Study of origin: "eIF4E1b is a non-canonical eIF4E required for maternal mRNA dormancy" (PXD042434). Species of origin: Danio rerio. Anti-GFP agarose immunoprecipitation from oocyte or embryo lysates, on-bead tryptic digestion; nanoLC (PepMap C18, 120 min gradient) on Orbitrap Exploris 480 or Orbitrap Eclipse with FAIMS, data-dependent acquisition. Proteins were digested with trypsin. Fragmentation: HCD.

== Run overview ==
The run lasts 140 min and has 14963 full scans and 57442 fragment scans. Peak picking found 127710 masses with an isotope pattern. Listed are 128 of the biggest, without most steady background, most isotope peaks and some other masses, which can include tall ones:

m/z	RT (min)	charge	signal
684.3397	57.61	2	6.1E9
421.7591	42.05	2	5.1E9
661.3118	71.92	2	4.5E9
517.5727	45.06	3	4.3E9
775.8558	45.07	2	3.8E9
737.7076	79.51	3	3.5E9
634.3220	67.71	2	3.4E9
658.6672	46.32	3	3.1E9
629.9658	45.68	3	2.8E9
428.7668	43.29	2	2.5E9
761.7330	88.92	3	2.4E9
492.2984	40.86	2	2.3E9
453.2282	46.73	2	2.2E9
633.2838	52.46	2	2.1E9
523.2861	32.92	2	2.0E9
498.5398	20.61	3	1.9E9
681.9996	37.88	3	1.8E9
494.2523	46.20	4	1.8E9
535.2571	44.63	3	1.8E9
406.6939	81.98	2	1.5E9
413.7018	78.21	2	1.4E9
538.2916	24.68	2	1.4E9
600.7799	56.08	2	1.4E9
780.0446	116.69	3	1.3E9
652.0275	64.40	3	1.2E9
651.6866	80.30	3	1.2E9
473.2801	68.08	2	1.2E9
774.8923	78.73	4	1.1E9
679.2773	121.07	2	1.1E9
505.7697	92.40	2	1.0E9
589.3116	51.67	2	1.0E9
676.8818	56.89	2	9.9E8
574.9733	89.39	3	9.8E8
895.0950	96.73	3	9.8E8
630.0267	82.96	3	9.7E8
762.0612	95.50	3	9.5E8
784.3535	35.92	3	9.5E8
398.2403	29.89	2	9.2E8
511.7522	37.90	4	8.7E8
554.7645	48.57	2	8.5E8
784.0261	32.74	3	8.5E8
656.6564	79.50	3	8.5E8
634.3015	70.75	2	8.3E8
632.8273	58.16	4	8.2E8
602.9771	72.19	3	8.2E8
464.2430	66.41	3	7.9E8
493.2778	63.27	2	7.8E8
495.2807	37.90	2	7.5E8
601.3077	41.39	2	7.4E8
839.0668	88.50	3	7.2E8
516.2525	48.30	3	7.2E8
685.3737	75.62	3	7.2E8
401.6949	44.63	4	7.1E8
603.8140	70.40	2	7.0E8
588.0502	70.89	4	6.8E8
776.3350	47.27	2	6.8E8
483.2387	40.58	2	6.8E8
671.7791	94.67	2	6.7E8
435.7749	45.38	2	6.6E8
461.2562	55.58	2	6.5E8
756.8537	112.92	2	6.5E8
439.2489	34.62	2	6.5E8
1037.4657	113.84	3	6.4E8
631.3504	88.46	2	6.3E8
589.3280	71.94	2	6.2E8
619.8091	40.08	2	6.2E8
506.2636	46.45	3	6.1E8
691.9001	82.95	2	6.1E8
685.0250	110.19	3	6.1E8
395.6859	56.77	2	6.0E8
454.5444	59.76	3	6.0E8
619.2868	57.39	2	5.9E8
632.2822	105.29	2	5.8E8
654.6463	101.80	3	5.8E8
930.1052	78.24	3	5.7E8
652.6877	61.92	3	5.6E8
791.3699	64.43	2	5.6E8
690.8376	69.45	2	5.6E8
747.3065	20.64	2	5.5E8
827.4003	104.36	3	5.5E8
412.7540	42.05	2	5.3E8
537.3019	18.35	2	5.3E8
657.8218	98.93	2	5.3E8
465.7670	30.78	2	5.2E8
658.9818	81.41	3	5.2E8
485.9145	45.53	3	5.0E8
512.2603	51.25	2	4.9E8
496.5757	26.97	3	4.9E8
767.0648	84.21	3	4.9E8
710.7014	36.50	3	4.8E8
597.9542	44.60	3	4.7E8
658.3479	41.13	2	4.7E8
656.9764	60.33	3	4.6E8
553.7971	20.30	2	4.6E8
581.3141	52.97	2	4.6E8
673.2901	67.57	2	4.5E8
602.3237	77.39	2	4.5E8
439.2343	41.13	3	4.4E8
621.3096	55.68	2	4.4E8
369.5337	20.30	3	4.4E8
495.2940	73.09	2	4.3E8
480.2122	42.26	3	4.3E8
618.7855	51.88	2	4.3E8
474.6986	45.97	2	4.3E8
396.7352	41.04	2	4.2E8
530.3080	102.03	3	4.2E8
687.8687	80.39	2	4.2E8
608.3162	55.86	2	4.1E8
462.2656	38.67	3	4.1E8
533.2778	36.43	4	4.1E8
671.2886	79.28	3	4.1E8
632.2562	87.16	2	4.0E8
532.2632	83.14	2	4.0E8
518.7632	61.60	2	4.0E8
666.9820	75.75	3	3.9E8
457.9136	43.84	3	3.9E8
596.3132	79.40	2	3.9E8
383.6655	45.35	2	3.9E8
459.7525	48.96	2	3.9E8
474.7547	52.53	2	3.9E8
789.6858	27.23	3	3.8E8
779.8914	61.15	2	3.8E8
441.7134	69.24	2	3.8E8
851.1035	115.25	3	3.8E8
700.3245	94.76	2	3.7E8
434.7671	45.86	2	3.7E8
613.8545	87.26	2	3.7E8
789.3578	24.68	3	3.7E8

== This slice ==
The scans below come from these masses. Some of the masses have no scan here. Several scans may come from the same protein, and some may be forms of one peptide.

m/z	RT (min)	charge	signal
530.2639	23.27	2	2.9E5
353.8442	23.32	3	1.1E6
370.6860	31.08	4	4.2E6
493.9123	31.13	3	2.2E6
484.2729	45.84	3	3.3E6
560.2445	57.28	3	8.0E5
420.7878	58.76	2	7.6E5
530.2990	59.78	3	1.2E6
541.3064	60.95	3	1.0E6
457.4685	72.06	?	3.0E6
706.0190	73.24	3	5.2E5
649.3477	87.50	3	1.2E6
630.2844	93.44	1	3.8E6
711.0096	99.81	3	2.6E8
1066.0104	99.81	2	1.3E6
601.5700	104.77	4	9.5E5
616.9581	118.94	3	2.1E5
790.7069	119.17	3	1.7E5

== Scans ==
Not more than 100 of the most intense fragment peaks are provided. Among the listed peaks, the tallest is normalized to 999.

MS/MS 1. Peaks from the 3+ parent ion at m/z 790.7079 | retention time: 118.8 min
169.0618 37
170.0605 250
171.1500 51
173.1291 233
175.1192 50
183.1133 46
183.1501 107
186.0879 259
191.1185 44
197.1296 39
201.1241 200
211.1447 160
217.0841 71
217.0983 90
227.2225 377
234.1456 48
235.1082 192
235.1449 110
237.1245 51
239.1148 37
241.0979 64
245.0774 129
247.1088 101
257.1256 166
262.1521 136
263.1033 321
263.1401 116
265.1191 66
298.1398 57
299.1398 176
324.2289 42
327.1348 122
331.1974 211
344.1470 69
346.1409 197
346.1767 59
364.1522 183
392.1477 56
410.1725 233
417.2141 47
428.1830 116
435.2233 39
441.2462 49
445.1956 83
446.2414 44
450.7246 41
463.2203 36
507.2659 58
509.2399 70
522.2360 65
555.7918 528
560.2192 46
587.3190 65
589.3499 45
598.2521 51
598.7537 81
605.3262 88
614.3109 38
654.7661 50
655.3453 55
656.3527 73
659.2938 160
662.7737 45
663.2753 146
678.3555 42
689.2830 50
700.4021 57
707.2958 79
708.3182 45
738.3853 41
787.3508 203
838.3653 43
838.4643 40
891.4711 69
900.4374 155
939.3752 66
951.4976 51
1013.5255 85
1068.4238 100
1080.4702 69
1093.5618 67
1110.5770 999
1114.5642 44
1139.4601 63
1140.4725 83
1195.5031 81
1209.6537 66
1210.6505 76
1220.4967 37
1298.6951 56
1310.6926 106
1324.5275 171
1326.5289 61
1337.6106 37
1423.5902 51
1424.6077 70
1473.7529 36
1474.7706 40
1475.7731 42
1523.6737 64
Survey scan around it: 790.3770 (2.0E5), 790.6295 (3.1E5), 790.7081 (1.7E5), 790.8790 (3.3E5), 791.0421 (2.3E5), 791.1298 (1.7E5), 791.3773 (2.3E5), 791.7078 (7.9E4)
Peaks accounted for: none
Putative IDs: no peptide assigned
Seems to contain ions of: NAAWQHEGWDEVVYYTVPLIQHMESR [z=4] - 175.1192 -> y1, 186.0879 -> b2, 257.1256 -> b3, 262.1521 -> y2, 522.2360 -> y4, 659.2938 -> y5, 708.3182 -> b6, 787.3508 -> y6, 900.4374 -> y7, 1013.5255 -> y8, 1080.4702 -> b9, 1110.5770 -> y9, 1310.6926 -> y11, 1324.5275 -> b11, 1473.7529 -> y12

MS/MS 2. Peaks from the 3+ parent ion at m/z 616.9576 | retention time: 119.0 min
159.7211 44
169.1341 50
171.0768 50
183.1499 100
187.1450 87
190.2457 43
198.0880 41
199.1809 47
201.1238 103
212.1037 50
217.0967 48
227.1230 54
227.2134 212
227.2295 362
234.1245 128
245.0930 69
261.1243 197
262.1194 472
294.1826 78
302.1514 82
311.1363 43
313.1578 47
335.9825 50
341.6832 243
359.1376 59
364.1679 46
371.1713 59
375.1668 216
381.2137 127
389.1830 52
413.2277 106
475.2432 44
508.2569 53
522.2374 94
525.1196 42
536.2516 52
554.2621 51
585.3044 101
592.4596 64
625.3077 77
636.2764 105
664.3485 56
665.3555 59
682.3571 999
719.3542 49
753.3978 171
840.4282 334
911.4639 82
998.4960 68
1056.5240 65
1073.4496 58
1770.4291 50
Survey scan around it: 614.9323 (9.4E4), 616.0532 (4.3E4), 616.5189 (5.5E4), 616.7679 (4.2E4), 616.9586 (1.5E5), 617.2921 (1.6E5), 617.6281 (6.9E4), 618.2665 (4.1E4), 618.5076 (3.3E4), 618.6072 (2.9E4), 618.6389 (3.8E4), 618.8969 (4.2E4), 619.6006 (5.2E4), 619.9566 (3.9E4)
Peaks accounted for: 294.1826 -> y2 +FK, 381.2137 -> y3 +S, 585.3044 -> y5 +GF, 682.3571 -> y6 +P, 341.6832 -> y6++, 753.3978 -> y7 +A, 840.4282 -> y8 +S, 911.4639 -> y9 +A, 998.4960 -> y10 +S, 261.1243 -> b2 +(+42.01)-AF, 375.1668 -> b3 +N, 522.2374 -> b4 +F, 636.2764 -> b6 +GG, 664.3485 -> y6-H2O, 234.1245 -> FN-CO internal, 262.1194 -> FN internal, 302.1514 -> PGF internal, 389.1830 -> PGFS internal, 536.2516 -> PGFSF internal
Putative IDs:
#1 (+42.01)-AFNFGGASGSASAPGFSFK (99%)
Source protein: 54 kDa nucleoporin (nup54, A0A8M9PCH0)

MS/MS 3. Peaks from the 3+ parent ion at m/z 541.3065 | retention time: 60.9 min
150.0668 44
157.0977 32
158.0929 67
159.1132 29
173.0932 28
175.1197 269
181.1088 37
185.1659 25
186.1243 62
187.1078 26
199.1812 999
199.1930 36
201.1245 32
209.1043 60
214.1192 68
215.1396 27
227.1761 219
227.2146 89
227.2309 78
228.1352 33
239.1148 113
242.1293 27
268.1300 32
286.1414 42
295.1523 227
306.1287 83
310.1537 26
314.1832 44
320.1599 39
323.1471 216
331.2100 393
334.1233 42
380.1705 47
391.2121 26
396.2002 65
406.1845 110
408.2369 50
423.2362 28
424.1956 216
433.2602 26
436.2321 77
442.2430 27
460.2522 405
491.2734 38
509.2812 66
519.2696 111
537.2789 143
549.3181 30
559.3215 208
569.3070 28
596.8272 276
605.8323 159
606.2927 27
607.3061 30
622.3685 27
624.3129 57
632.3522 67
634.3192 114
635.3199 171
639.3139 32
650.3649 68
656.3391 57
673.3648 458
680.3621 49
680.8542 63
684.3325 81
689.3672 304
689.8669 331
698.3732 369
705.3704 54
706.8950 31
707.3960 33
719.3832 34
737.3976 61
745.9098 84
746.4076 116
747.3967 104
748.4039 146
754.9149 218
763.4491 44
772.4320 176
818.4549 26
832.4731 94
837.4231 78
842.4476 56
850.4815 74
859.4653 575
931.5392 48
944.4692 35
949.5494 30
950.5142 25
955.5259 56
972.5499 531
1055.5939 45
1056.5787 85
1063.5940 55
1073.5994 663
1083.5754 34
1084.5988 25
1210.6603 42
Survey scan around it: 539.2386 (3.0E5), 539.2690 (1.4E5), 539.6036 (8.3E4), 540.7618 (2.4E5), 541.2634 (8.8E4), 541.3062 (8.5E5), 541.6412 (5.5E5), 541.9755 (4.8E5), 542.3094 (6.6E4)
Peaks accounted for: 175.1197 -> y1 +R, 331.2100 -> y3 +GV, 460.2522 -> y4 +E, 559.3215 -> y5 +V, 673.3648 -> y6 +N, 772.4320 -> y7 +V, 859.4653 -> y8 +S, 972.5499 -> y9 +L, 1073.5994 -> y10 +T, 1210.6603 -> y11 +H, 605.8323 -> y11++, 698.3732 -> y14++ +GGA, 754.9149 -> y15++ +L, 227.1761 -> b2 +LL, 549.3181 -> b6, 650.3649 -> b7 +T, 763.4491 -> b8 +L, 850.4815 -> b9 +S, 949.5494 -> b10 +V, 1063.5940 -> b11 +N, 158.0929 -> y1-NH3, 314.1832 -> y3-NH3, 442.2430 -> y4-H2O, 656.3391 -> y6-NH3, 842.4476 -> y8-NH3, 955.5259 -> y9-NH3, 1055.5939 -> y10-H2O, 1056.5787 -> y10-NH3, 596.8272 -> y11-H2O++, 689.3672 -> y14-H2O++, 745.9098 -> y15-H2O++, 746.4076 -> y15-NH3++, 632.3522 -> b7-H2O, 832.4731 -> b9-H2O, 931.5392 -> b10-H2O, 199.1812 -> a2, 622.3685 -> a7, 157.0977 -> GV internal, 159.1132 -> SV-CO internal, 181.1088 -> AH-CO internal, 186.1243 -> VN-CO internal, 187.1078 -> SV internal, 201.1245 -> LS internal, 209.1043 -> AH internal, 214.1192 -> VN internal, 215.1396 -> TL internal, 228.1352 -> LGG internal, 239.1148 -> HT internal, 268.1300 -> VEG-H2O internal, 286.1414 -> VEG internal, 310.1537 -> AHT internal, 323.1471 -> GGAH internal, 423.2362 -> AHTL internal, 689.8669 -> y14-H2O++ M+1
Putative IDs:
#1 LLGGAHTLSVNVEGVR (99%)
Source protein: 54 kDa nucleoporin (nup54, A0A8M9PCH0)

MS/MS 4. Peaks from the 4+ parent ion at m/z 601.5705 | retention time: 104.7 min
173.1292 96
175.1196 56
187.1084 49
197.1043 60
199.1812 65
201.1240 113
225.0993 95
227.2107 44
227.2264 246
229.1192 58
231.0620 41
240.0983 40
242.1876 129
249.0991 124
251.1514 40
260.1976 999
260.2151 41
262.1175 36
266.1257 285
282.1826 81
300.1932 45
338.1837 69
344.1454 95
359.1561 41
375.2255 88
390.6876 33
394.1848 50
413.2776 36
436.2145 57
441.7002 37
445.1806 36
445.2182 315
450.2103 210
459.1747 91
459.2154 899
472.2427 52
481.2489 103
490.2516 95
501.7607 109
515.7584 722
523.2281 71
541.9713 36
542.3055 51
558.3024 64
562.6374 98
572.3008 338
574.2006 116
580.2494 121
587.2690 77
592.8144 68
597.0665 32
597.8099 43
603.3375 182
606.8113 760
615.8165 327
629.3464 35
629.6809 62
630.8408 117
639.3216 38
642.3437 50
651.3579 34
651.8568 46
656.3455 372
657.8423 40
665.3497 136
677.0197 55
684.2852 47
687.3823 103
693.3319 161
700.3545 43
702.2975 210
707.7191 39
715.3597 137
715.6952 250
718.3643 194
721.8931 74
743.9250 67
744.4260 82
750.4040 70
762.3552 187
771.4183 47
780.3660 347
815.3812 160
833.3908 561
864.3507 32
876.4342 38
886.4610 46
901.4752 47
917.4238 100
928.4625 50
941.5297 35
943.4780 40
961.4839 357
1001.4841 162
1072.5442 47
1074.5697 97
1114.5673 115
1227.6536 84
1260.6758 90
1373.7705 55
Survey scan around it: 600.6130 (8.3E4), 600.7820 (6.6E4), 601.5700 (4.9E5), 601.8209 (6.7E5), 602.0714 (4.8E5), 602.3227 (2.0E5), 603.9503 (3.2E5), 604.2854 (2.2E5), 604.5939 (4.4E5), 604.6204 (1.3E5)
Peaks accounted for: 260.1976 -> y2 +IK, 375.2255 -> y3 +D, 490.2516 -> y4 +D, 603.3375 -> y5 +L, 718.3643 -> y6 +D, 833.3908 -> y7 +D, 961.4839 -> y8 +K, 481.2489 -> y8++, 1074.5697 -> y9 +I, 1260.6758 -> y11 +SV, 630.8408 -> y11++, 687.3823 -> y12++ +I, 743.9250 -> y13++ +L, 541.9713 -> y14+++ +H, 266.1257 -> b2 +HQ, 394.1848 -> b3 +Q, 523.2281 -> b4 +E, 262.1175 -> b4++, 580.2494 -> b5 +G, 693.3319 -> b6 +L, 780.3660 -> b7 +S, 390.6876 -> b7++, 917.4238 -> b8 +H, 459.2154 -> b8++, 515.7584 -> b9++ +L, 572.3008 -> b10++ +I, 615.8165 -> b11++ +S, 665.3497 -> b12++ +V, 721.8931 -> b13++ +I, 562.6374 -> b15+++ +KD, 677.0197 -> b18+++ +DLD, 1072.5442 -> b19++ +D, 715.3597 -> b19+++, 242.1876 -> y2-H2O, 472.2427 -> y4-H2O, 700.3545 -> y6-H2O, 815.3812 -> y7-H2O, 943.4780 -> y8-H2O, 249.0991 -> b2-NH3, 762.3552 -> b7-H2O, 450.2103 -> b8-H2O++, 606.8113 -> b11-H2O++, 656.3455 -> b12-H2O++, 597.0665 -> prec-H2O++++, 173.1292 -> LS-CO internal, 187.1084 -> SV internal, 197.1043 -> SH-CO internal, 201.1240 -> LS internal, 225.0993 -> SH internal, 229.1192 -> DL internal, 231.0620 -> DD internal, 251.1514 -> HL internal, 282.1826 -> ISV-H2O internal, 300.1932 -> ISV internal, 338.1837 -> LSH internal, 344.1454 -> DDL internal, 359.1561 -> KDD internal, 413.2776 -> LISV internal, 459.1747 -> DDLD internal, 542.3055 -> y14+++ M+1, 715.6952 -> b19+++ M+1, 744.4260 -> y13++ M+1
Putative IDs:
#1 HQQEGLSHLISVIKDDLDDIK (99%)
Source protein: 54 kDa nucleoporin (nup54, A0A8M9PCH0)

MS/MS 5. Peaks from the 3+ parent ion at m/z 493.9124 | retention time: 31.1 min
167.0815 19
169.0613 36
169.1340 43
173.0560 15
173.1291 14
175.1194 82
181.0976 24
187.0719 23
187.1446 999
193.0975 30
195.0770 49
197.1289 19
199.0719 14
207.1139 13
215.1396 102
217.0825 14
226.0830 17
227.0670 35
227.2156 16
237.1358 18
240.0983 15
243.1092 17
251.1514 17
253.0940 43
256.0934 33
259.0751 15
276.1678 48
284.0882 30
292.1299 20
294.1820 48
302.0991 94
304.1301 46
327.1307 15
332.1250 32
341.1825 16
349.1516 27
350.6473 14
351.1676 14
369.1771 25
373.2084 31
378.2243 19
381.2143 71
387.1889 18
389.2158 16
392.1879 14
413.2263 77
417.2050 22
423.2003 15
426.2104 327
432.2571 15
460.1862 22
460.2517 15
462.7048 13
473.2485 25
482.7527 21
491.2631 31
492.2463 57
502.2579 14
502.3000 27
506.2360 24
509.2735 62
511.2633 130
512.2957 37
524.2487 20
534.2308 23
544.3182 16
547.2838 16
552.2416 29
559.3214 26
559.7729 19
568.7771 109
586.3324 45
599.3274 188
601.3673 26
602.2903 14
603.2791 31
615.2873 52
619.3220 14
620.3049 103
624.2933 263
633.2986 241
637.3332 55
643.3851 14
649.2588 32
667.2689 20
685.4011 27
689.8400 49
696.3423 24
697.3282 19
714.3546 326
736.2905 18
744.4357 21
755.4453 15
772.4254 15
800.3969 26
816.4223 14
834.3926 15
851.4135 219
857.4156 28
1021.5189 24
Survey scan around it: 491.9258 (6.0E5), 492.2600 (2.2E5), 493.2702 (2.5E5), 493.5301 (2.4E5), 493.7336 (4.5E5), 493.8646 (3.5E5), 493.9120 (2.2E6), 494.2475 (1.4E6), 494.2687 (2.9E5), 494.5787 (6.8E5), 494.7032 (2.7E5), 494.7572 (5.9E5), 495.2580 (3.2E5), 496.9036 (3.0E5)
Peaks accounted for: 175.1194 -> y1 +R, 276.1678 -> y2 +T, 413.2263 -> y3 +H, 207.1139 -> y3++, 512.2957 -> y4 +V, 599.3274 -> y5 +S, 714.3546 -> y6 +D, 851.4135 -> y7 +H, 426.2104 -> y7++, 482.7527 -> y8++ +L, 1021.5189 -> y9 +G, 511.2633 -> y9++, 568.7771 -> y10++ +D, 633.2986 -> y11++ +E, 689.8400 -> y12++ +I, 215.1396 -> b2 +TI, 696.3423 -> y6-H2O, 697.3282 -> y6-NH3, 834.3926 -> y7-NH3, 417.2050 -> y7-H2O++, 502.2579 -> y9-H2O++, 559.7729 -> y10-H2O++, 624.2933 -> y11-H2O++, 197.1289 -> b2-H2O, 187.1446 -> a2, 173.0560 -> DG internal, 237.1358 -> VH internal, 251.1514 -> LH internal, 253.0940 -> HD internal, 284.0882 -> EDG-H2O internal, 302.0991 -> EDG internal, 423.2003 -> DGLH internal
Putative IDs:
#1 TIEDGLHDSVHTR (99%)
Source protein: 54 kDa nucleoporin (nup54, A0A8M9PCH0)

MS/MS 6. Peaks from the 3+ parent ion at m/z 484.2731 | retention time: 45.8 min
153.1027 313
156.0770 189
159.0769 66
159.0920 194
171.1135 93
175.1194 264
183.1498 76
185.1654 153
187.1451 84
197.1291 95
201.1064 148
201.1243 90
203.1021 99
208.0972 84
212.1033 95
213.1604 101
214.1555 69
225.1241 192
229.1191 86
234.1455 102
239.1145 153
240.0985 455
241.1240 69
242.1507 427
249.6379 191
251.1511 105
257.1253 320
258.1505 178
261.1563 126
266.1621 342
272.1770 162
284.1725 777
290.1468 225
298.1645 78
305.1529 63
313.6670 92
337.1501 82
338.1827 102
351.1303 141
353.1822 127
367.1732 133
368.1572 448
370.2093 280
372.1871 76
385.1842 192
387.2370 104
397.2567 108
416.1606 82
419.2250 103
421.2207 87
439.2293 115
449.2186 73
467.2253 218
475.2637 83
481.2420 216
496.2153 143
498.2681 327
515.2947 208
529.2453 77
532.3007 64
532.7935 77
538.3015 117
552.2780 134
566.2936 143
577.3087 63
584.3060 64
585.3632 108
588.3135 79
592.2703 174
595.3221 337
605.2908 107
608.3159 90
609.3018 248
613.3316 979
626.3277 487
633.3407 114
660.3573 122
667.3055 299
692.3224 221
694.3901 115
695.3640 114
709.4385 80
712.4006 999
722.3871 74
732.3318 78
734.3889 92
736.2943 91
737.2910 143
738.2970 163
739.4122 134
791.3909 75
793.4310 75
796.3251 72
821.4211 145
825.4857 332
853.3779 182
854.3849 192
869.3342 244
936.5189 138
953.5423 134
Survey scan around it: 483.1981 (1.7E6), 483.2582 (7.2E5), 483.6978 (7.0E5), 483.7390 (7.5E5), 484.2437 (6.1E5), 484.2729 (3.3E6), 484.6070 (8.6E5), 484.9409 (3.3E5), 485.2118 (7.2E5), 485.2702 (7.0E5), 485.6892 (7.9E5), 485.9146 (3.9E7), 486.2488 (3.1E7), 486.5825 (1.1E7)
Peaks accounted for: 284.1725 -> y2 +HK, 397.2567 -> y3 +L, 613.3316 -> y5 +ES, 712.4006 -> y6 +V, 825.4857 -> y7 +L, 953.5423 -> y8 +Q, 242.1507 -> b2 +LQ, 370.2093 -> b3 +Q, 498.2681 -> b4 +Q, 626.3277 -> b5 +Q, 739.4122 -> b6 +L, 266.1621 -> y2-H2O, 595.3221 -> y5-H2O, 298.1645 -> y5-H2O++, 694.3901 -> y6-H2O, 936.5189 -> y8-NH3, 532.3007 -> y9-H2O++, 532.7935 -> y9-NH3++, 660.3573 -> y11-H2O++, 225.1241 -> b2-NH3, 353.1822 -> b3-NH3, 481.2420 -> b4-NH3, 608.3159 -> b5-H2O, 609.3018 -> b5-NH3, 722.3871 -> b6-NH3, 214.1555 -> a2, 185.1654 -> LV-CO internal, 201.1243 -> SL internal, 213.1604 -> LV internal, 229.1191 -> VE internal, 251.1511 -> LH internal, 257.1253 -> QQ internal, 338.1827 -> SLH internal, 385.1842 -> QQQ internal, 467.2253 -> ESLH internal
Putative IDs:
#1 LQQQQLVESLHK (99%)
Source protein: 54 kDa nucleoporin (nup54, A0A8M9PCH0)

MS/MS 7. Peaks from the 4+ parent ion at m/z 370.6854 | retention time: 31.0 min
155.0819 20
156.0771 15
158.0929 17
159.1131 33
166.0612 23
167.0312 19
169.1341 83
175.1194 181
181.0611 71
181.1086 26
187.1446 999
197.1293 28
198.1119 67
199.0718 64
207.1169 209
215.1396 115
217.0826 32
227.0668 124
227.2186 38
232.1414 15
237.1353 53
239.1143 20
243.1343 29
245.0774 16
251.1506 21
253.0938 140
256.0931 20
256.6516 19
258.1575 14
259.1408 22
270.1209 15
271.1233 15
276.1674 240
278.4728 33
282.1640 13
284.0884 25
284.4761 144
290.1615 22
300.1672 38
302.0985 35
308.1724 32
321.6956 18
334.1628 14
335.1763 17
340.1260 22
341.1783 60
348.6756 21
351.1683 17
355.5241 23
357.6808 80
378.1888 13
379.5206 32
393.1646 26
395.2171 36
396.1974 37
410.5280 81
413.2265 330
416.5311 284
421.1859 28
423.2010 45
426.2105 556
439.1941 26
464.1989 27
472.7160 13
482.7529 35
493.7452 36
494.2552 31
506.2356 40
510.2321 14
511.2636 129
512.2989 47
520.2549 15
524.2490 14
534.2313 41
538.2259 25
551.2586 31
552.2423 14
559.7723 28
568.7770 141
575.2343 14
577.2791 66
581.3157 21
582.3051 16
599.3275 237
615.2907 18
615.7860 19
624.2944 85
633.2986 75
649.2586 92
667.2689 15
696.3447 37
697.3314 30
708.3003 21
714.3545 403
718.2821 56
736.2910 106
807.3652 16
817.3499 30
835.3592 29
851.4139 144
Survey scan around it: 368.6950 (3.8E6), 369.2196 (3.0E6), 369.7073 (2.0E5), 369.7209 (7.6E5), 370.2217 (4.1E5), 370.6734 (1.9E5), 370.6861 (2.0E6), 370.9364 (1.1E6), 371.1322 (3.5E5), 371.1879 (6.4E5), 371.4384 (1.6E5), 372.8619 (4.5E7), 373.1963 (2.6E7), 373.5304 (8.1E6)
The same neutral mass as scan 5, at another charge and at about the same time. Recurring here: that scan's y5, y6, y7, y7++, y8++, y9++, y10++ and y11++.
Peaks accounted for: 175.1194 -> y1 +R, 276.1674 -> y2 +T, 413.2265 -> y3 +H, 207.1169 -> y3++, 512.2989 -> y4 +V, 256.6516 -> y4++, 599.3275 -> y5 +S, 300.1672 -> y5++, 714.3545 -> y6 +D, 357.6808 -> y6++, 851.4139 -> y7 +H, 426.2105 -> y7++, 284.4761 -> y7+++, 482.7529 -> y8++ +L, 511.2636 -> y9++ +G, 341.1783 -> y9+++, 568.7770 -> y10++ +D, 379.5206 -> y10+++, 633.2986 -> y11++ +E, 215.1396 -> b2 +TI, 158.0929 -> y1-NH3, 258.1575 -> y2-H2O, 259.1408 -> y2-NH3, 395.2171 -> y3-H2O, 396.1974 -> y3-NH3, 198.1119 -> y3-H2O++, 581.3157 -> y5-H2O, 582.3051 -> y5-NH3, 696.3447 -> y6-H2O, 697.3314 -> y6-NH3, 348.6756 -> y6-H2O++, 559.7723 -> y10-H2O++, 624.2944 -> y11-H2O++, 197.1293 -> b2-H2O, 187.1446 -> a2, 217.0826 -> ED-CO internal, 227.0668 -> ED-H2O internal, 237.1353 -> VH internal, 239.1143 -> HT internal, 243.1343 -> IE internal, 245.0774 -> ED internal, 251.1506 -> LH internal, 253.0938 -> HD internal, 284.0884 -> EDG-H2O internal, 302.0985 -> EDG internal, 308.1724 -> GLH internal, 340.1260 -> HDS internal, 423.2010 -> DGLH internal, 439.1941 -> HDSV internal
Putative IDs:
#1 TIEDGLHDSVHTR (99%)
Source protein: 54 kDa nucleoporin (nup54, A0A8M9PCH0)

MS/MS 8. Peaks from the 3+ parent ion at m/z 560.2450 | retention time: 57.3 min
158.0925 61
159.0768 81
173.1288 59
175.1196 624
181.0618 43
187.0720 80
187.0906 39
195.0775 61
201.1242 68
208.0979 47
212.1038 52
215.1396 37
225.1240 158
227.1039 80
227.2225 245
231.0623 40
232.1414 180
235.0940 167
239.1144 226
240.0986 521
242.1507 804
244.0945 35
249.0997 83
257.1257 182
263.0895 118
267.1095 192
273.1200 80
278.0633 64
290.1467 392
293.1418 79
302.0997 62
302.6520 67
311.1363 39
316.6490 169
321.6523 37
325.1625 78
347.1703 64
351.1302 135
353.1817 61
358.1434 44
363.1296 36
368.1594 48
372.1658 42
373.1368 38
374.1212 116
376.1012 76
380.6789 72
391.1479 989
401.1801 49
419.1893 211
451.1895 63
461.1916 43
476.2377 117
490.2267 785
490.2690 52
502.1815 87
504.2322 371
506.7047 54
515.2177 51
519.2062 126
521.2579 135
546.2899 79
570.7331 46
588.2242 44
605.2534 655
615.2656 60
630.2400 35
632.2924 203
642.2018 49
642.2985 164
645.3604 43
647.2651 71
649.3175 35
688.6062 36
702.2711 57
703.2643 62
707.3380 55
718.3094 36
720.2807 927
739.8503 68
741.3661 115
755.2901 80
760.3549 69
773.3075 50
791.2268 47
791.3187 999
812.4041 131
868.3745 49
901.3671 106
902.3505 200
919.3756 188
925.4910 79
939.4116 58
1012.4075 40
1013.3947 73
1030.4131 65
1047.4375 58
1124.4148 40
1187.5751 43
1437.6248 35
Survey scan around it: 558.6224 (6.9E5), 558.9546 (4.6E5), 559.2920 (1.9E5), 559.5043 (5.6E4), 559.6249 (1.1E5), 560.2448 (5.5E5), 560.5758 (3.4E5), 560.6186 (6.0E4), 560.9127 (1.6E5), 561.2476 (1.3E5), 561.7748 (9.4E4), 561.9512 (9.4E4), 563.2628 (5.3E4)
Peaks accounted for: 175.1196 -> y1 +R, 290.1467 -> y2 +D, 419.1893 -> y3 +E, 490.2267 -> y4 +A, 605.2534 -> y5 +D, 720.2807 -> y6 +D, 791.3187 -> y7 +A, 919.3756 -> y8 +Q, 1047.4375 -> y9 +Q, 242.1507 -> b2 +IQ, 391.1479 -> b3 +C[+45.9877], 504.2322 -> b4 +L, 632.2924 -> b5 +Q, 760.3549 -> b6 +Q, 158.0925 -> y1-NH3, 273.1200 -> y2-NH3, 401.1801 -> y3-H2O, 588.2242 -> y5-NH3, 702.2711 -> y6-H2O, 773.3075 -> y7-H2O, 901.3671 -> y8-H2O, 902.3505 -> y8-NH3, 451.1895 -> y8-H2O++, 1030.4131 -> y9-NH3, 515.2177 -> y9-H2O++, 225.1240 -> b2-NH3, 373.1368 -> b3-H2O, 374.1212 -> b3-NH3, 615.2656 -> b5-NH3, 476.2377 -> a4, 159.0768 -> AD-CO internal, 187.0720 -> AD internal, 231.0623 -> DD internal, 235.0940 -> C[+45.9877]L-CO internal, 257.1257 -> QQ internal, 263.0895 -> C[+45.9877]L internal, 278.0633 -> QC[+45.9877] internal, 302.0997 -> ADD internal, 519.2062 -> QC[+45.9877]LQ internal
Putative IDs:
#1 IQC[+45.9877]LQQQADDAEDR (90%)
Source protein: Tropomyosin alpha-1 chain (tpm4a, A0A8M6Z3C6)

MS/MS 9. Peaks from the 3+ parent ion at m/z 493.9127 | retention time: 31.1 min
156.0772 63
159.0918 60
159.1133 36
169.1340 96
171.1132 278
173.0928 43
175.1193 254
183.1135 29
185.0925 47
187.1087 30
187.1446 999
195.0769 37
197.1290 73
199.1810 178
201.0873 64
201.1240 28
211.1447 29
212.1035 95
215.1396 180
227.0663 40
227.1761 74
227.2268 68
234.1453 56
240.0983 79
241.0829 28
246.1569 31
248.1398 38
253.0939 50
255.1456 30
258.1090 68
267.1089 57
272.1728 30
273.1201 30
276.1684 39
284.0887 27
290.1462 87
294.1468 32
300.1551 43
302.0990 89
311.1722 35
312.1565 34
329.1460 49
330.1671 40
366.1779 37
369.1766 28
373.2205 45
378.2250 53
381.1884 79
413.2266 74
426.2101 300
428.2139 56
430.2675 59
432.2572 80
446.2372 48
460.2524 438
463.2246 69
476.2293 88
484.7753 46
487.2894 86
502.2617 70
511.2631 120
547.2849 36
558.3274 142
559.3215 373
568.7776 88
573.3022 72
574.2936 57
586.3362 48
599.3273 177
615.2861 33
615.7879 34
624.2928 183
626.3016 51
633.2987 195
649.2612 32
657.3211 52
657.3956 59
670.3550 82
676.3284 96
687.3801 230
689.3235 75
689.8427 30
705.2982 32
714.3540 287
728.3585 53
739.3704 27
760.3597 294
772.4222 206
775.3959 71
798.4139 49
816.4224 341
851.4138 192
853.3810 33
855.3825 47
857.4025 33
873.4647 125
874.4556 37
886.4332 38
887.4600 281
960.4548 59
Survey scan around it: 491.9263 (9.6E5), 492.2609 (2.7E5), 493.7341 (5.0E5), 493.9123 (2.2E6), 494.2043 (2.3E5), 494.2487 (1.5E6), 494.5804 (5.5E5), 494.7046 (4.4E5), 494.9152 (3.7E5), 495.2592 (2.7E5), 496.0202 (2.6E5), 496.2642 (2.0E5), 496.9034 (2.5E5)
The same precursor as scan 5 and at about the same time. The peaks in common include scan 5's y5, y6, y7, y7++, y9++, y10++, y11++ and y12++.
Peaks accounted for: 175.1193 -> y1 +R, 276.1684 -> y2 +T, 413.2266 -> y3 +H, 599.3273 -> y5 +SV, 714.3540 -> y6 +D, 851.4138 -> y7 +H, 426.2101 -> y7++, 511.2631 -> y9++ +GL, 568.7776 -> y10++ +D, 633.2987 -> y11++ +E, 689.8427 -> y12++ +I, 215.1396 -> b2 +TI, 248.1398 -> y4-NH3++, 502.2617 -> y9-H2O++, 624.2928 -> y11-H2O++, 197.1290 -> b2-H2O, 187.1446 -> a2, 284.0887 -> EDG-H2O internal, 302.0990 -> EDG internal, 366.1779 -> LHD internal
Putative IDs:
#1 TIEDGLHDSVHTR (99%)
Source protein: 54 kDa nucleoporin (nup54, A0A8M9PCH0)

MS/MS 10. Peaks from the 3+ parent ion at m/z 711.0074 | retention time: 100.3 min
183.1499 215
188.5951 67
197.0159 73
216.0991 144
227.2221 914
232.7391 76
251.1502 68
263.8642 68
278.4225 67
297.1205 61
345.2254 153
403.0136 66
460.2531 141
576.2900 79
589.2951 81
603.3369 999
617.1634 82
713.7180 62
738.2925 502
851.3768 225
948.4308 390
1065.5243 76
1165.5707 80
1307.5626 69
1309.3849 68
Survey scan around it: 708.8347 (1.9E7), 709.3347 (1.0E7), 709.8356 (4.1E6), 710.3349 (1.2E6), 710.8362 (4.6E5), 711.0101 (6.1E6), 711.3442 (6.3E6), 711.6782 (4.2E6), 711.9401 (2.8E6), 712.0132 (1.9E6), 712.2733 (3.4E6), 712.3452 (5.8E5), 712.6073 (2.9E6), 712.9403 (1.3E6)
Peaks accounted for: 345.2254 -> y3 +IGR, 460.2531 -> y4 +D, 589.2951 -> y5 +E, 738.2925 -> y6 +C[+45.9877], 851.3768 -> y7 +I, 948.4308 -> y8 +P, 216.0991 -> b2 +TN, 1165.5707 -> b11-H2O
Putative IDs:
#1 TNMLLHLDGSTPIC[+45.9877]EDIGR (90%)
Source protein: Mitochondrial-processing peptidase subunit beta (pmpcb, Q5EB15)

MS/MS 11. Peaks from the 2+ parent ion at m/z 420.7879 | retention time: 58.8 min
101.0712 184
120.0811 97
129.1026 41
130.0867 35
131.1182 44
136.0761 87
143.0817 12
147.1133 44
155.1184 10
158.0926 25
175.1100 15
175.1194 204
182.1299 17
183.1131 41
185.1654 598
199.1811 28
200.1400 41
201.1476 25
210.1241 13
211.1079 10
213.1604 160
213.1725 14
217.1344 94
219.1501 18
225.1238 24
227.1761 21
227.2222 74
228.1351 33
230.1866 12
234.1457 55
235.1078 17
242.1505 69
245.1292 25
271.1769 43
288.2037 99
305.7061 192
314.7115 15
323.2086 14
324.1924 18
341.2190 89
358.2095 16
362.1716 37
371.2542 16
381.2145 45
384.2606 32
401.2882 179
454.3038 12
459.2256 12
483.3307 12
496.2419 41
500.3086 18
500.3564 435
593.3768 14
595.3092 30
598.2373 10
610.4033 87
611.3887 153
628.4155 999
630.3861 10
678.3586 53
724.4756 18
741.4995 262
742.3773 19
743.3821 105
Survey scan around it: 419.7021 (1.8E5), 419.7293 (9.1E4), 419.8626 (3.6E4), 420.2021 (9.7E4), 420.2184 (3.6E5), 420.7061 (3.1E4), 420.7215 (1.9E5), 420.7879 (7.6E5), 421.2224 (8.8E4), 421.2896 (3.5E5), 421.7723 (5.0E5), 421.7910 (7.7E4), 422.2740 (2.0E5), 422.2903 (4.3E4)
Peaks accounted for: 175.1194 -> y1 +R, 288.2037 -> y2 +I, 401.2882 -> y3 +L, 500.3564 -> y4 +V, 628.4155 -> y5 +Q, 314.7115 -> y5++, 741.4995 -> y6 +L, 371.2542 -> y6++, 213.1604 -> b2 +VL, 341.2190 -> b3 +Q, 158.0926 -> y1-NH3, 271.1769 -> y2-NH3, 384.2606 -> y3-NH3, 483.3307 -> y4-NH3, 611.3887 -> y5-NH3, 724.4756 -> y6-NH3, 323.2086 -> b3-H2O, 324.1924 -> b3-NH3, 185.1654 -> a2, 199.1811 -> LI-CO internal, 200.1400 -> QV-CO internal, 227.1761 -> LI internal, 228.1351 -> QV internal, 242.1505 -> LQ internal, 454.3038 -> LQVL internal, 101.0712 -> immonium Q
Putative IDs:
#1 VLQVLIR (95%)
Source protein: 54 kDa nucleoporin (nup54, A0A8M9PCH0)

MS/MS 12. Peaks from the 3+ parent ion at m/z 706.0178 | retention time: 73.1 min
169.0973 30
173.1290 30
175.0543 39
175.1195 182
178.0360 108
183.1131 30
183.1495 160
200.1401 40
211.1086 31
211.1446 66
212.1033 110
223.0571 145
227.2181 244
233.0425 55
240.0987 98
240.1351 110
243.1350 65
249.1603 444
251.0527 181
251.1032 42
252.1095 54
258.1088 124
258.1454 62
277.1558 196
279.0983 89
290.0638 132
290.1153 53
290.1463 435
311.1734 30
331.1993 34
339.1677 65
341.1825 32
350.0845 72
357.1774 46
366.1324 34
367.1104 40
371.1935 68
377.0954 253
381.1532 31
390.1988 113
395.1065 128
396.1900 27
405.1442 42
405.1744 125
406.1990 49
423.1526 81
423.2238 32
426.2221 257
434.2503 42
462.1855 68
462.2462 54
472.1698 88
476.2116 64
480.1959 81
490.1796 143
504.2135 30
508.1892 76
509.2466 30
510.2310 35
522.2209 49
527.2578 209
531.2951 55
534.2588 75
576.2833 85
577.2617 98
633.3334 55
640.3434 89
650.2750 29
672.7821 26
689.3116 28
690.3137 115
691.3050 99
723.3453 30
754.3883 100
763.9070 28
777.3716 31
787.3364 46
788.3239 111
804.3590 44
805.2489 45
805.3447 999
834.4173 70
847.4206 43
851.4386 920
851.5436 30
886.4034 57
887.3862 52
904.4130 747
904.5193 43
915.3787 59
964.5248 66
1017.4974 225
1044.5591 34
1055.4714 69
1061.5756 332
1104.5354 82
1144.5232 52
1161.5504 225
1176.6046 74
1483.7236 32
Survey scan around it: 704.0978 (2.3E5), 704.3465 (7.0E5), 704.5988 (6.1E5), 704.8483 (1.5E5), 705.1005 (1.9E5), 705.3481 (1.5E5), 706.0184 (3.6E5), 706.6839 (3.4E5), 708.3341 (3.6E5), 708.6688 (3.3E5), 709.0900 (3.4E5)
Peaks accounted for: 390.1988 -> y3 +NEK, 527.2578 -> y4 +H, 640.3434 -> y5 +I, 754.3883 -> y6 +N, 851.4386 -> y7 +P, 426.2221 -> y7++, 964.5248 -> y8 +L, 1061.5756 -> y9 +P, 531.2951 -> y9++, 1176.6046 -> y10 +D, 1483.7236 -> y13 +GSY, 277.1558 -> b2 +YL, 406.1990 -> b3 +E, 534.2588 -> b4 +Q, 633.3334 -> b5 +V, 777.3716 -> b7 +GS, 1055.4714 -> b9 +YD, 258.1454 -> y2-H2O, 509.2466 -> y4-H2O, 510.2310 -> y4-NH3, 834.4173 -> y7-NH3, 1044.5591 -> y9-NH3, 847.4206 -> y15-NH3++, 249.1603 -> a2, 339.1677 -> EQV-H2O internal, 357.1774 -> EQV internal, 366.1324 -> SYD internal, 371.1935 -> LEQ internal, 381.1532 -> HNE internal, 423.1526 -> GSYD internal, 423.2238 -> DPLP internal, 462.2462 -> PNIH internal
Putative IDs:
#1 YLEQVGSYDPLPNIHNEK (99%)
Source protein: Small ribosomal subunit protein bS16m (mrps16, Q5XJB4)

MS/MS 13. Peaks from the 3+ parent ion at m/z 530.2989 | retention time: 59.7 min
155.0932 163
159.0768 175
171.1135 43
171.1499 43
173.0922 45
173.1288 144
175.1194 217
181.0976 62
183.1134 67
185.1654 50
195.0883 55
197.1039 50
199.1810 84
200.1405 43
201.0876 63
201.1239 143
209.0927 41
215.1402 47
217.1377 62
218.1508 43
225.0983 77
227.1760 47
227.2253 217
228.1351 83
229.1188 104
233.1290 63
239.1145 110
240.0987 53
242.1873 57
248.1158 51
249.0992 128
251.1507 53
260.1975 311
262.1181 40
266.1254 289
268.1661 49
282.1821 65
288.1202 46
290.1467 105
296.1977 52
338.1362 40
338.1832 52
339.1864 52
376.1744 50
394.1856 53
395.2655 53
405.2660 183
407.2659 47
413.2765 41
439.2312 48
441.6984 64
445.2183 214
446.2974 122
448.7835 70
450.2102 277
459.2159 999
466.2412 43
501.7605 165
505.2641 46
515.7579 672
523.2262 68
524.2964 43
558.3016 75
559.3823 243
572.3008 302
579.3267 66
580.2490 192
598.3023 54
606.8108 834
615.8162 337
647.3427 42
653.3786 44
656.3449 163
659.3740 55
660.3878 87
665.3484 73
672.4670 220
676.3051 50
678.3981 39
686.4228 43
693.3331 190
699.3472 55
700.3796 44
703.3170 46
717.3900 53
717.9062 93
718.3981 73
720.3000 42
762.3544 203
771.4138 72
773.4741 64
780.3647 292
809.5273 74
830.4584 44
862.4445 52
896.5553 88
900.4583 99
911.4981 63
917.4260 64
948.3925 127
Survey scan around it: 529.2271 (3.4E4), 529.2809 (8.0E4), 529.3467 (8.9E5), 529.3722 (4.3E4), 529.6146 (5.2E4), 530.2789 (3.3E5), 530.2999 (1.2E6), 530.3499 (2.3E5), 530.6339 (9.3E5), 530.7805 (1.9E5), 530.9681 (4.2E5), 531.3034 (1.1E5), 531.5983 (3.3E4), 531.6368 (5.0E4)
Relative to scan 4, the neutral mass is about 814.38 Da lighter. The peaks in common include scan 4's b7, b8, b8++, b9++, b10++, b11++, b12++ and y2. Shifted by that mass: that scan's y11 to 446.2974 (y4 here).
Peaks accounted for: 260.1975 -> y2 +IK, 446.2974 -> y4 +SV, 559.3823 -> y5 +I, 672.4670 -> y6 +L, 809.5273 -> y7 +H, 405.2660 -> y7++, 896.5553 -> y8 +S, 448.7835 -> y8++, 266.1254 -> b2 +HQ, 394.1856 -> b3 +Q, 523.2262 -> b4 +E, 262.1181 -> b4++, 580.2490 -> b5 +G, 693.3331 -> b6 +L, 780.3647 -> b7 +S, 917.4260 -> b8 +H, 459.2159 -> b8++, 515.7579 -> b9++ +L, 572.3008 -> b10++ +I, 615.8162 -> b11++ +S, 665.3484 -> b12++ +V, 242.1873 -> y2-H2O, 215.1402 -> y4-NH3++, 653.3786 -> y12-H2O++, 717.9062 -> y13-NH3++, 248.1158 -> b2-H2O, 249.0992 -> b2-NH3, 376.1744 -> b3-H2O, 676.3051 -> b6-NH3, 762.3544 -> b7-H2O, 450.2102 -> b8-H2O++, 606.8108 -> b11-H2O++, 656.3449 -> b12-H2O++, 524.2964 -> prec-H2O+++, 171.1135 -> GL internal, 173.1288 -> LS-CO internal, 183.1134 -> LS-H2O internal, 197.1039 -> SH-CO internal, 199.1810 -> LI-CO internal, 201.1239 -> LS internal, 225.0983 -> SH internal, 227.1760 -> LI internal, 251.1507 -> HL internal, 338.1832 -> LSH internal, 413.2765 -> LISV internal
Putative IDs:
#1 HQQEGLSHLISVIK (99%)
Source protein: 54 kDa nucleoporin (nup54, A0A8M9PCH0)

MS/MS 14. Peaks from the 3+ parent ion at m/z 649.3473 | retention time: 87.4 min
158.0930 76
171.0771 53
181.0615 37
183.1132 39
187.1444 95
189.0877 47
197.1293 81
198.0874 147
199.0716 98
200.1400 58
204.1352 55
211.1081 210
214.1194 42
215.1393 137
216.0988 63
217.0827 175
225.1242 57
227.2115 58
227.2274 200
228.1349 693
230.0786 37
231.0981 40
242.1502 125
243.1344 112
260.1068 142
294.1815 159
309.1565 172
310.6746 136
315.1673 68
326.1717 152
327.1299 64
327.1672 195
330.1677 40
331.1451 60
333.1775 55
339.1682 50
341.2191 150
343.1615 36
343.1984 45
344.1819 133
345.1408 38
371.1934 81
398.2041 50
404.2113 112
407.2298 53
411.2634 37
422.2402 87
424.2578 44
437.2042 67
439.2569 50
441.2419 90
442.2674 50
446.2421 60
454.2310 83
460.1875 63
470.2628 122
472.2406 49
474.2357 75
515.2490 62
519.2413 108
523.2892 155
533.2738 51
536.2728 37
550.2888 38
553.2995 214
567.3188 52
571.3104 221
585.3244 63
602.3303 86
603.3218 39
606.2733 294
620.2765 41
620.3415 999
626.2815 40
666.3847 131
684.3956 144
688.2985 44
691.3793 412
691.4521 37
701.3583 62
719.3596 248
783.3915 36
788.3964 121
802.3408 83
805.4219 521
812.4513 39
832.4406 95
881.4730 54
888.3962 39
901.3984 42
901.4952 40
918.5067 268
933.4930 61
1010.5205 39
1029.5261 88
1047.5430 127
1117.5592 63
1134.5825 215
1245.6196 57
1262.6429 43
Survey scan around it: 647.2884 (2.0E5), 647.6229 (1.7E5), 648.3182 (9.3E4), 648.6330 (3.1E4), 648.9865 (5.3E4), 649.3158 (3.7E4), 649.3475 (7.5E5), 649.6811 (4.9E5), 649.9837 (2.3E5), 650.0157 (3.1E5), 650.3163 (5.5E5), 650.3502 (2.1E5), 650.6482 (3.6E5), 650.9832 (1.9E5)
Peaks accounted for: 294.1815 -> y2 +FK, 422.2402 -> y3 +Q, 523.2892 -> y4 +T, 620.3415 -> y5 +P, 310.6746 -> y5++, 691.3793 -> y6 +A, 805.4219 -> y7 +N, 918.5067 -> y8 +L, 1047.5430 -> y9 +E, 1134.5825 -> y10 +S, 1262.6429 -> y11 +Q, 228.1349 -> b2 +VQ, 341.2191 -> b3 +L, 470.2628 -> b4 +E, 571.3104 -> b5 +T, 684.3956 -> b6 +I, 812.4513 -> b7 +Q, 602.3303 -> y5-H2O, 788.3964 -> y7-NH3, 1117.5592 -> y10-NH3, 1245.6196 -> y11-NH3, 211.1081 -> b2-NH3, 553.2995 -> b5-H2O, 666.3847 -> b6-H2O, 881.4730 -> b8-H2O, 1010.5205 -> b9-H2O, 200.1400 -> a2, 442.2674 -> a4, 187.1444 -> TI-CO internal, 189.0877 -> SE-CO internal, 197.1293 -> TI-H2O internal, 198.0874 -> QS-H2O internal, 199.0716 -> SE-H2O internal, 215.1393 -> TI internal, 216.0988 -> QS internal, 217.0827 -> SE internal, 225.1242 -> LE-H2O internal, 231.0981 -> ET internal, 242.1502 -> QL internal, 243.1344 -> LE internal, 309.1565 -> PTQ-H2O internal, 326.1717 -> LET-H2O internal, 327.1299 -> QSE-H2O internal, 327.1672 -> PTQ internal, 330.1677 -> SEL internal, 343.1984 -> TIQ internal, 344.1819 -> LET internal, 345.1408 -> QSE internal, 371.1934 -> QLE internal, 398.2041 -> APTQ internal, 472.2406 -> QLET internal, 474.2357 -> PTQF internal
Putative IDs:
#1 VQLETIQSELNAPTQFK (99%)
Source protein: 54 kDa nucleoporin (nup54, A0A8M9PCH0)
Further peaks fit a co-eluting peptide: MQAELDNVNTLLSDAEGK [z=3] - 204.1352 -> y2, 260.1068 -> b2, 331.1451 -> b3, 333.1775 -> y3, 460.1875 -> b4, 519.2413 -> y5, 606.2733 -> y6, 688.2985 -> b6, 719.3596 -> y7, 802.3408 -> b7, 832.4406 -> y8, 933.4930 -> y9

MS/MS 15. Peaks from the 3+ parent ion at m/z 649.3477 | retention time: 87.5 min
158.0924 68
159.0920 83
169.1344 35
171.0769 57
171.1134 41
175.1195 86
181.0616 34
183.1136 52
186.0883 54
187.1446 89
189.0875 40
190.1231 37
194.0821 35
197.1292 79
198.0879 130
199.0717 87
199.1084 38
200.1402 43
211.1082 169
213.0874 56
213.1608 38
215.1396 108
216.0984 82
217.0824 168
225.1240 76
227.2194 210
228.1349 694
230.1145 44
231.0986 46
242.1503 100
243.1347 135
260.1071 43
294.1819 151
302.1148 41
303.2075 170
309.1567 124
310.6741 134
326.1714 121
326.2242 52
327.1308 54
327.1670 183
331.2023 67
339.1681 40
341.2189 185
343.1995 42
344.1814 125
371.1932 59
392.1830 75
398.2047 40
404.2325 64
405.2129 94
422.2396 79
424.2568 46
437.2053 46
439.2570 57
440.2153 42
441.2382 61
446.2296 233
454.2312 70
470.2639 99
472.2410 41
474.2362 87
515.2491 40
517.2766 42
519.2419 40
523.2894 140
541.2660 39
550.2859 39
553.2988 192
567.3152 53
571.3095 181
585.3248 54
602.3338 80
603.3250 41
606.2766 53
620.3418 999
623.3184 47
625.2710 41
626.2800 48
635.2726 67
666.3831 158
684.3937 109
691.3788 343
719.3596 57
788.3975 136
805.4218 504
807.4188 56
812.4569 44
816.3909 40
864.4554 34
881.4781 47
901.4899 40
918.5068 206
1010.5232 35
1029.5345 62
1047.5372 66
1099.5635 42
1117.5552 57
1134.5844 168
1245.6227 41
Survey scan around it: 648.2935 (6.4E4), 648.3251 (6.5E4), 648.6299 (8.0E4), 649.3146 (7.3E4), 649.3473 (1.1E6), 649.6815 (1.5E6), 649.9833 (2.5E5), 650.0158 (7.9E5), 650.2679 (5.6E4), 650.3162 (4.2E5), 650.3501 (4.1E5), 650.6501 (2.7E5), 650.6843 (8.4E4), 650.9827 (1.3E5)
Same precursor as scan 14 and at about the same time. Recurring here: scan 14's y3, y4, y5, y5++, y6, y7, y8 and y10.
Peaks accounted for: 294.1819 -> y2 +FK, 422.2396 -> y3 +Q, 523.2894 -> y4 +T, 620.3418 -> y5 +P, 310.6741 -> y5++, 691.3788 -> y6 +A, 805.4218 -> y7 +N, 918.5068 -> y8 +L, 1134.5844 -> y10 +SE, 228.1349 -> b2 +VQ, 341.2189 -> b3 +L, 470.2639 -> b4 +E, 571.3095 -> b5 +T, 684.3937 -> b6 +I, 812.4569 -> b7 +Q, 404.2325 -> y3-H2O, 405.2129 -> y3-NH3, 602.3338 -> y5-H2O, 788.3975 -> y7-NH3, 1029.5345 -> y9-H2O, 1117.5552 -> y10-NH3, 1245.6227 -> y11-NH3, 211.1082 -> b2-NH3, 553.2988 -> b5-H2O, 666.3831 -> b6-H2O, 881.4781 -> b8-H2O, 1010.5232 -> b9-H2O, 200.1402 -> a2, 158.0924 -> NA-CO internal, 171.1134 -> PT-CO internal, 186.0883 -> NA internal, 187.1446 -> TI-CO internal, 189.0875 -> SE-CO internal, 197.1292 -> TI-H2O internal, 198.0879 -> QS-H2O internal, 199.0717 -> SE-H2O internal, 199.1084 -> PT internal, 213.0874 -> ET-H2O internal, 215.1396 -> TI internal, 216.0984 -> QS internal, 217.0824 -> SE internal, 225.1240 -> LE-H2O internal, 230.1145 -> TQ internal, 231.0986 -> ET internal, 242.1503 -> QL internal, 243.1347 -> LE internal, 309.1567 -> PTQ-H2O internal, 326.1714 -> LET-H2O internal, 327.1670 -> PTQ internal, 343.1995 -> TIQ internal, 344.1814 -> LET internal, 371.1932 -> QLE internal, 398.2047 -> APTQ internal, 472.2410 -> QLET internal, 474.2362 -> PTQF internal
Putative IDs:
#1 VQLETIQSELNAPTQFK (99%)
Source protein: 54 kDa nucleoporin (nup54, A0A8M9PCH0)
Further peaks fit a co-eluting peptide: MQAELDNVNTLLSDAEGK [z=3] - 260.1071 -> b2, 519.2419 -> y5, 606.2766 -> y6, 719.3596 -> y7, 1047.5372 -> y10

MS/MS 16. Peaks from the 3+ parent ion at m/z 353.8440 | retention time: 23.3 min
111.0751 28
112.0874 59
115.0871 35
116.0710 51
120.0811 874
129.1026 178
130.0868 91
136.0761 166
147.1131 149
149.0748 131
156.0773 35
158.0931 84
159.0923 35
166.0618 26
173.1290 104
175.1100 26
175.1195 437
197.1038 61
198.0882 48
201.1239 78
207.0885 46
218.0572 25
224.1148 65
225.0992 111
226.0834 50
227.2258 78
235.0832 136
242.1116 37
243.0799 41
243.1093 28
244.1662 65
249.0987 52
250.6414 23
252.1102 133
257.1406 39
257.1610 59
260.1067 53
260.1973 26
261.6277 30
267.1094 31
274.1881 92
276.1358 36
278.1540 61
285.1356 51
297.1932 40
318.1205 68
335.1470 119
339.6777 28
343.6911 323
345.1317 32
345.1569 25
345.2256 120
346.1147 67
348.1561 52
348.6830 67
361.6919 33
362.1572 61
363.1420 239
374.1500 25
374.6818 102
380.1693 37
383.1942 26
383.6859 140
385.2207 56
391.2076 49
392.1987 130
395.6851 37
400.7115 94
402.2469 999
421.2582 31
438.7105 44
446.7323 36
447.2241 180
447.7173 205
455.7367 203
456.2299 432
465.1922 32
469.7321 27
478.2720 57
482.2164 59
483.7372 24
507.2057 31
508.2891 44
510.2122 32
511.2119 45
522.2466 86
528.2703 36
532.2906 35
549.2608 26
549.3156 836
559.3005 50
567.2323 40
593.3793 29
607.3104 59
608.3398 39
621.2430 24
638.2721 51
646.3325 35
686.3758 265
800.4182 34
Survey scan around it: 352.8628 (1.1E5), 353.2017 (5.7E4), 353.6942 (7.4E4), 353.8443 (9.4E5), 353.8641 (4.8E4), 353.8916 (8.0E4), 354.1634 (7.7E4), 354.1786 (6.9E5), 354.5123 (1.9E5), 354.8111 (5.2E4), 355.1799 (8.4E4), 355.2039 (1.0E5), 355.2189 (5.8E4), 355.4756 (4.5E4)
Peaks accounted for: 175.1195 -> y1 +R, 274.1881 -> y2 +V, 345.2256 -> y3 +A, 402.2469 -> y4 +G, 549.3156 -> y5 +F, 686.3758 -> y6 +H, 343.6911 -> y6++, 800.4182 -> y7 +N, 400.7115 -> y7++, 260.1067 -> b2 +MQ, 374.1500 -> b3 +N, 511.2119 -> b4 +H, 158.0931 -> y1-NH3, 257.1610 -> y2-NH3, 385.2207 -> y4-NH3, 532.2906 -> y5-NH3, 392.1987 -> y7-NH3++, 456.2299 -> y8-NH3++, 243.0799 -> b2-NH3, 224.1148 -> NH-CO internal, 243.1093 -> QN internal, 252.1102 -> NH internal, 257.1406 -> HF-CO internal, 276.1358 -> FGA internal, 285.1356 -> HF internal, 380.1693 -> QNH internal, 112.0874 -> immonium R-NH3, 120.0811 -> immonium F
Putative IDs:
#1 MQNHFGAVR (99%)
Source protein: 54 kDa nucleoporin (nup54, A0A8M9PCH0)

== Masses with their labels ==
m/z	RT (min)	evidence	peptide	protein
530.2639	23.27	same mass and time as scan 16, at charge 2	MQNHFGAVR	nup54
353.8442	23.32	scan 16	MQNHFGAVR	nup54
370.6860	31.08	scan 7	TIEDGLHDSVHTR	nup54
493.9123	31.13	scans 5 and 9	TIEDGLHDSVHTR	nup54
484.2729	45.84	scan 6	LQQQQLVESLHK	nup54
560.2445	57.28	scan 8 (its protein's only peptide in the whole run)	IQC[+45.9877]LQQQADDAEDR	tpm4a (rests on one peptide)
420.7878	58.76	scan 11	VLQVLIR	nup54
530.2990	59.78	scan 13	HQQEGLSHLISVIK	nup54
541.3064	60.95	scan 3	LLGGAHTLSVNVEGVR	nup54
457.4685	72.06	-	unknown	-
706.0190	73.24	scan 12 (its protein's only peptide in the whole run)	YLEQVGSYDPLPNIHNEK	mrps16 (rests on one peptide)
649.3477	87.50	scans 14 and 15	VQLETIQSELNAPTQFK	nup54
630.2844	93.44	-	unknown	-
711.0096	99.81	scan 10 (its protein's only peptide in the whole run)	TNMLLHLDGSTPIC[+45.9877]EDIGR	pmpcb (rests on one peptide)
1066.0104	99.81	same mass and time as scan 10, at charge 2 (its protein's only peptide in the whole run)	TNMLLHLDGSTPIC[+45.9877]EDIGR	pmpcb (rests on one peptide)
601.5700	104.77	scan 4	HQQEGLSHLISVIKDDLDDIK	nup54
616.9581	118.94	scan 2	(+42.01)-AFNFGGASGSASAPGFSFK	nup54
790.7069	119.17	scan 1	unknown	-

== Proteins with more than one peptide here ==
- Scans 2, 3, 4, 5, 6, 7, 9, 11, 13, 14, 15 and 16: 9 peptides of 54 kDa nucleoporin (nup54, A0A8M9PCH0). These scans cover residues 2-20, 288-315, 470-476, 496-512, 524-532 and 553-586 of its 591 residues.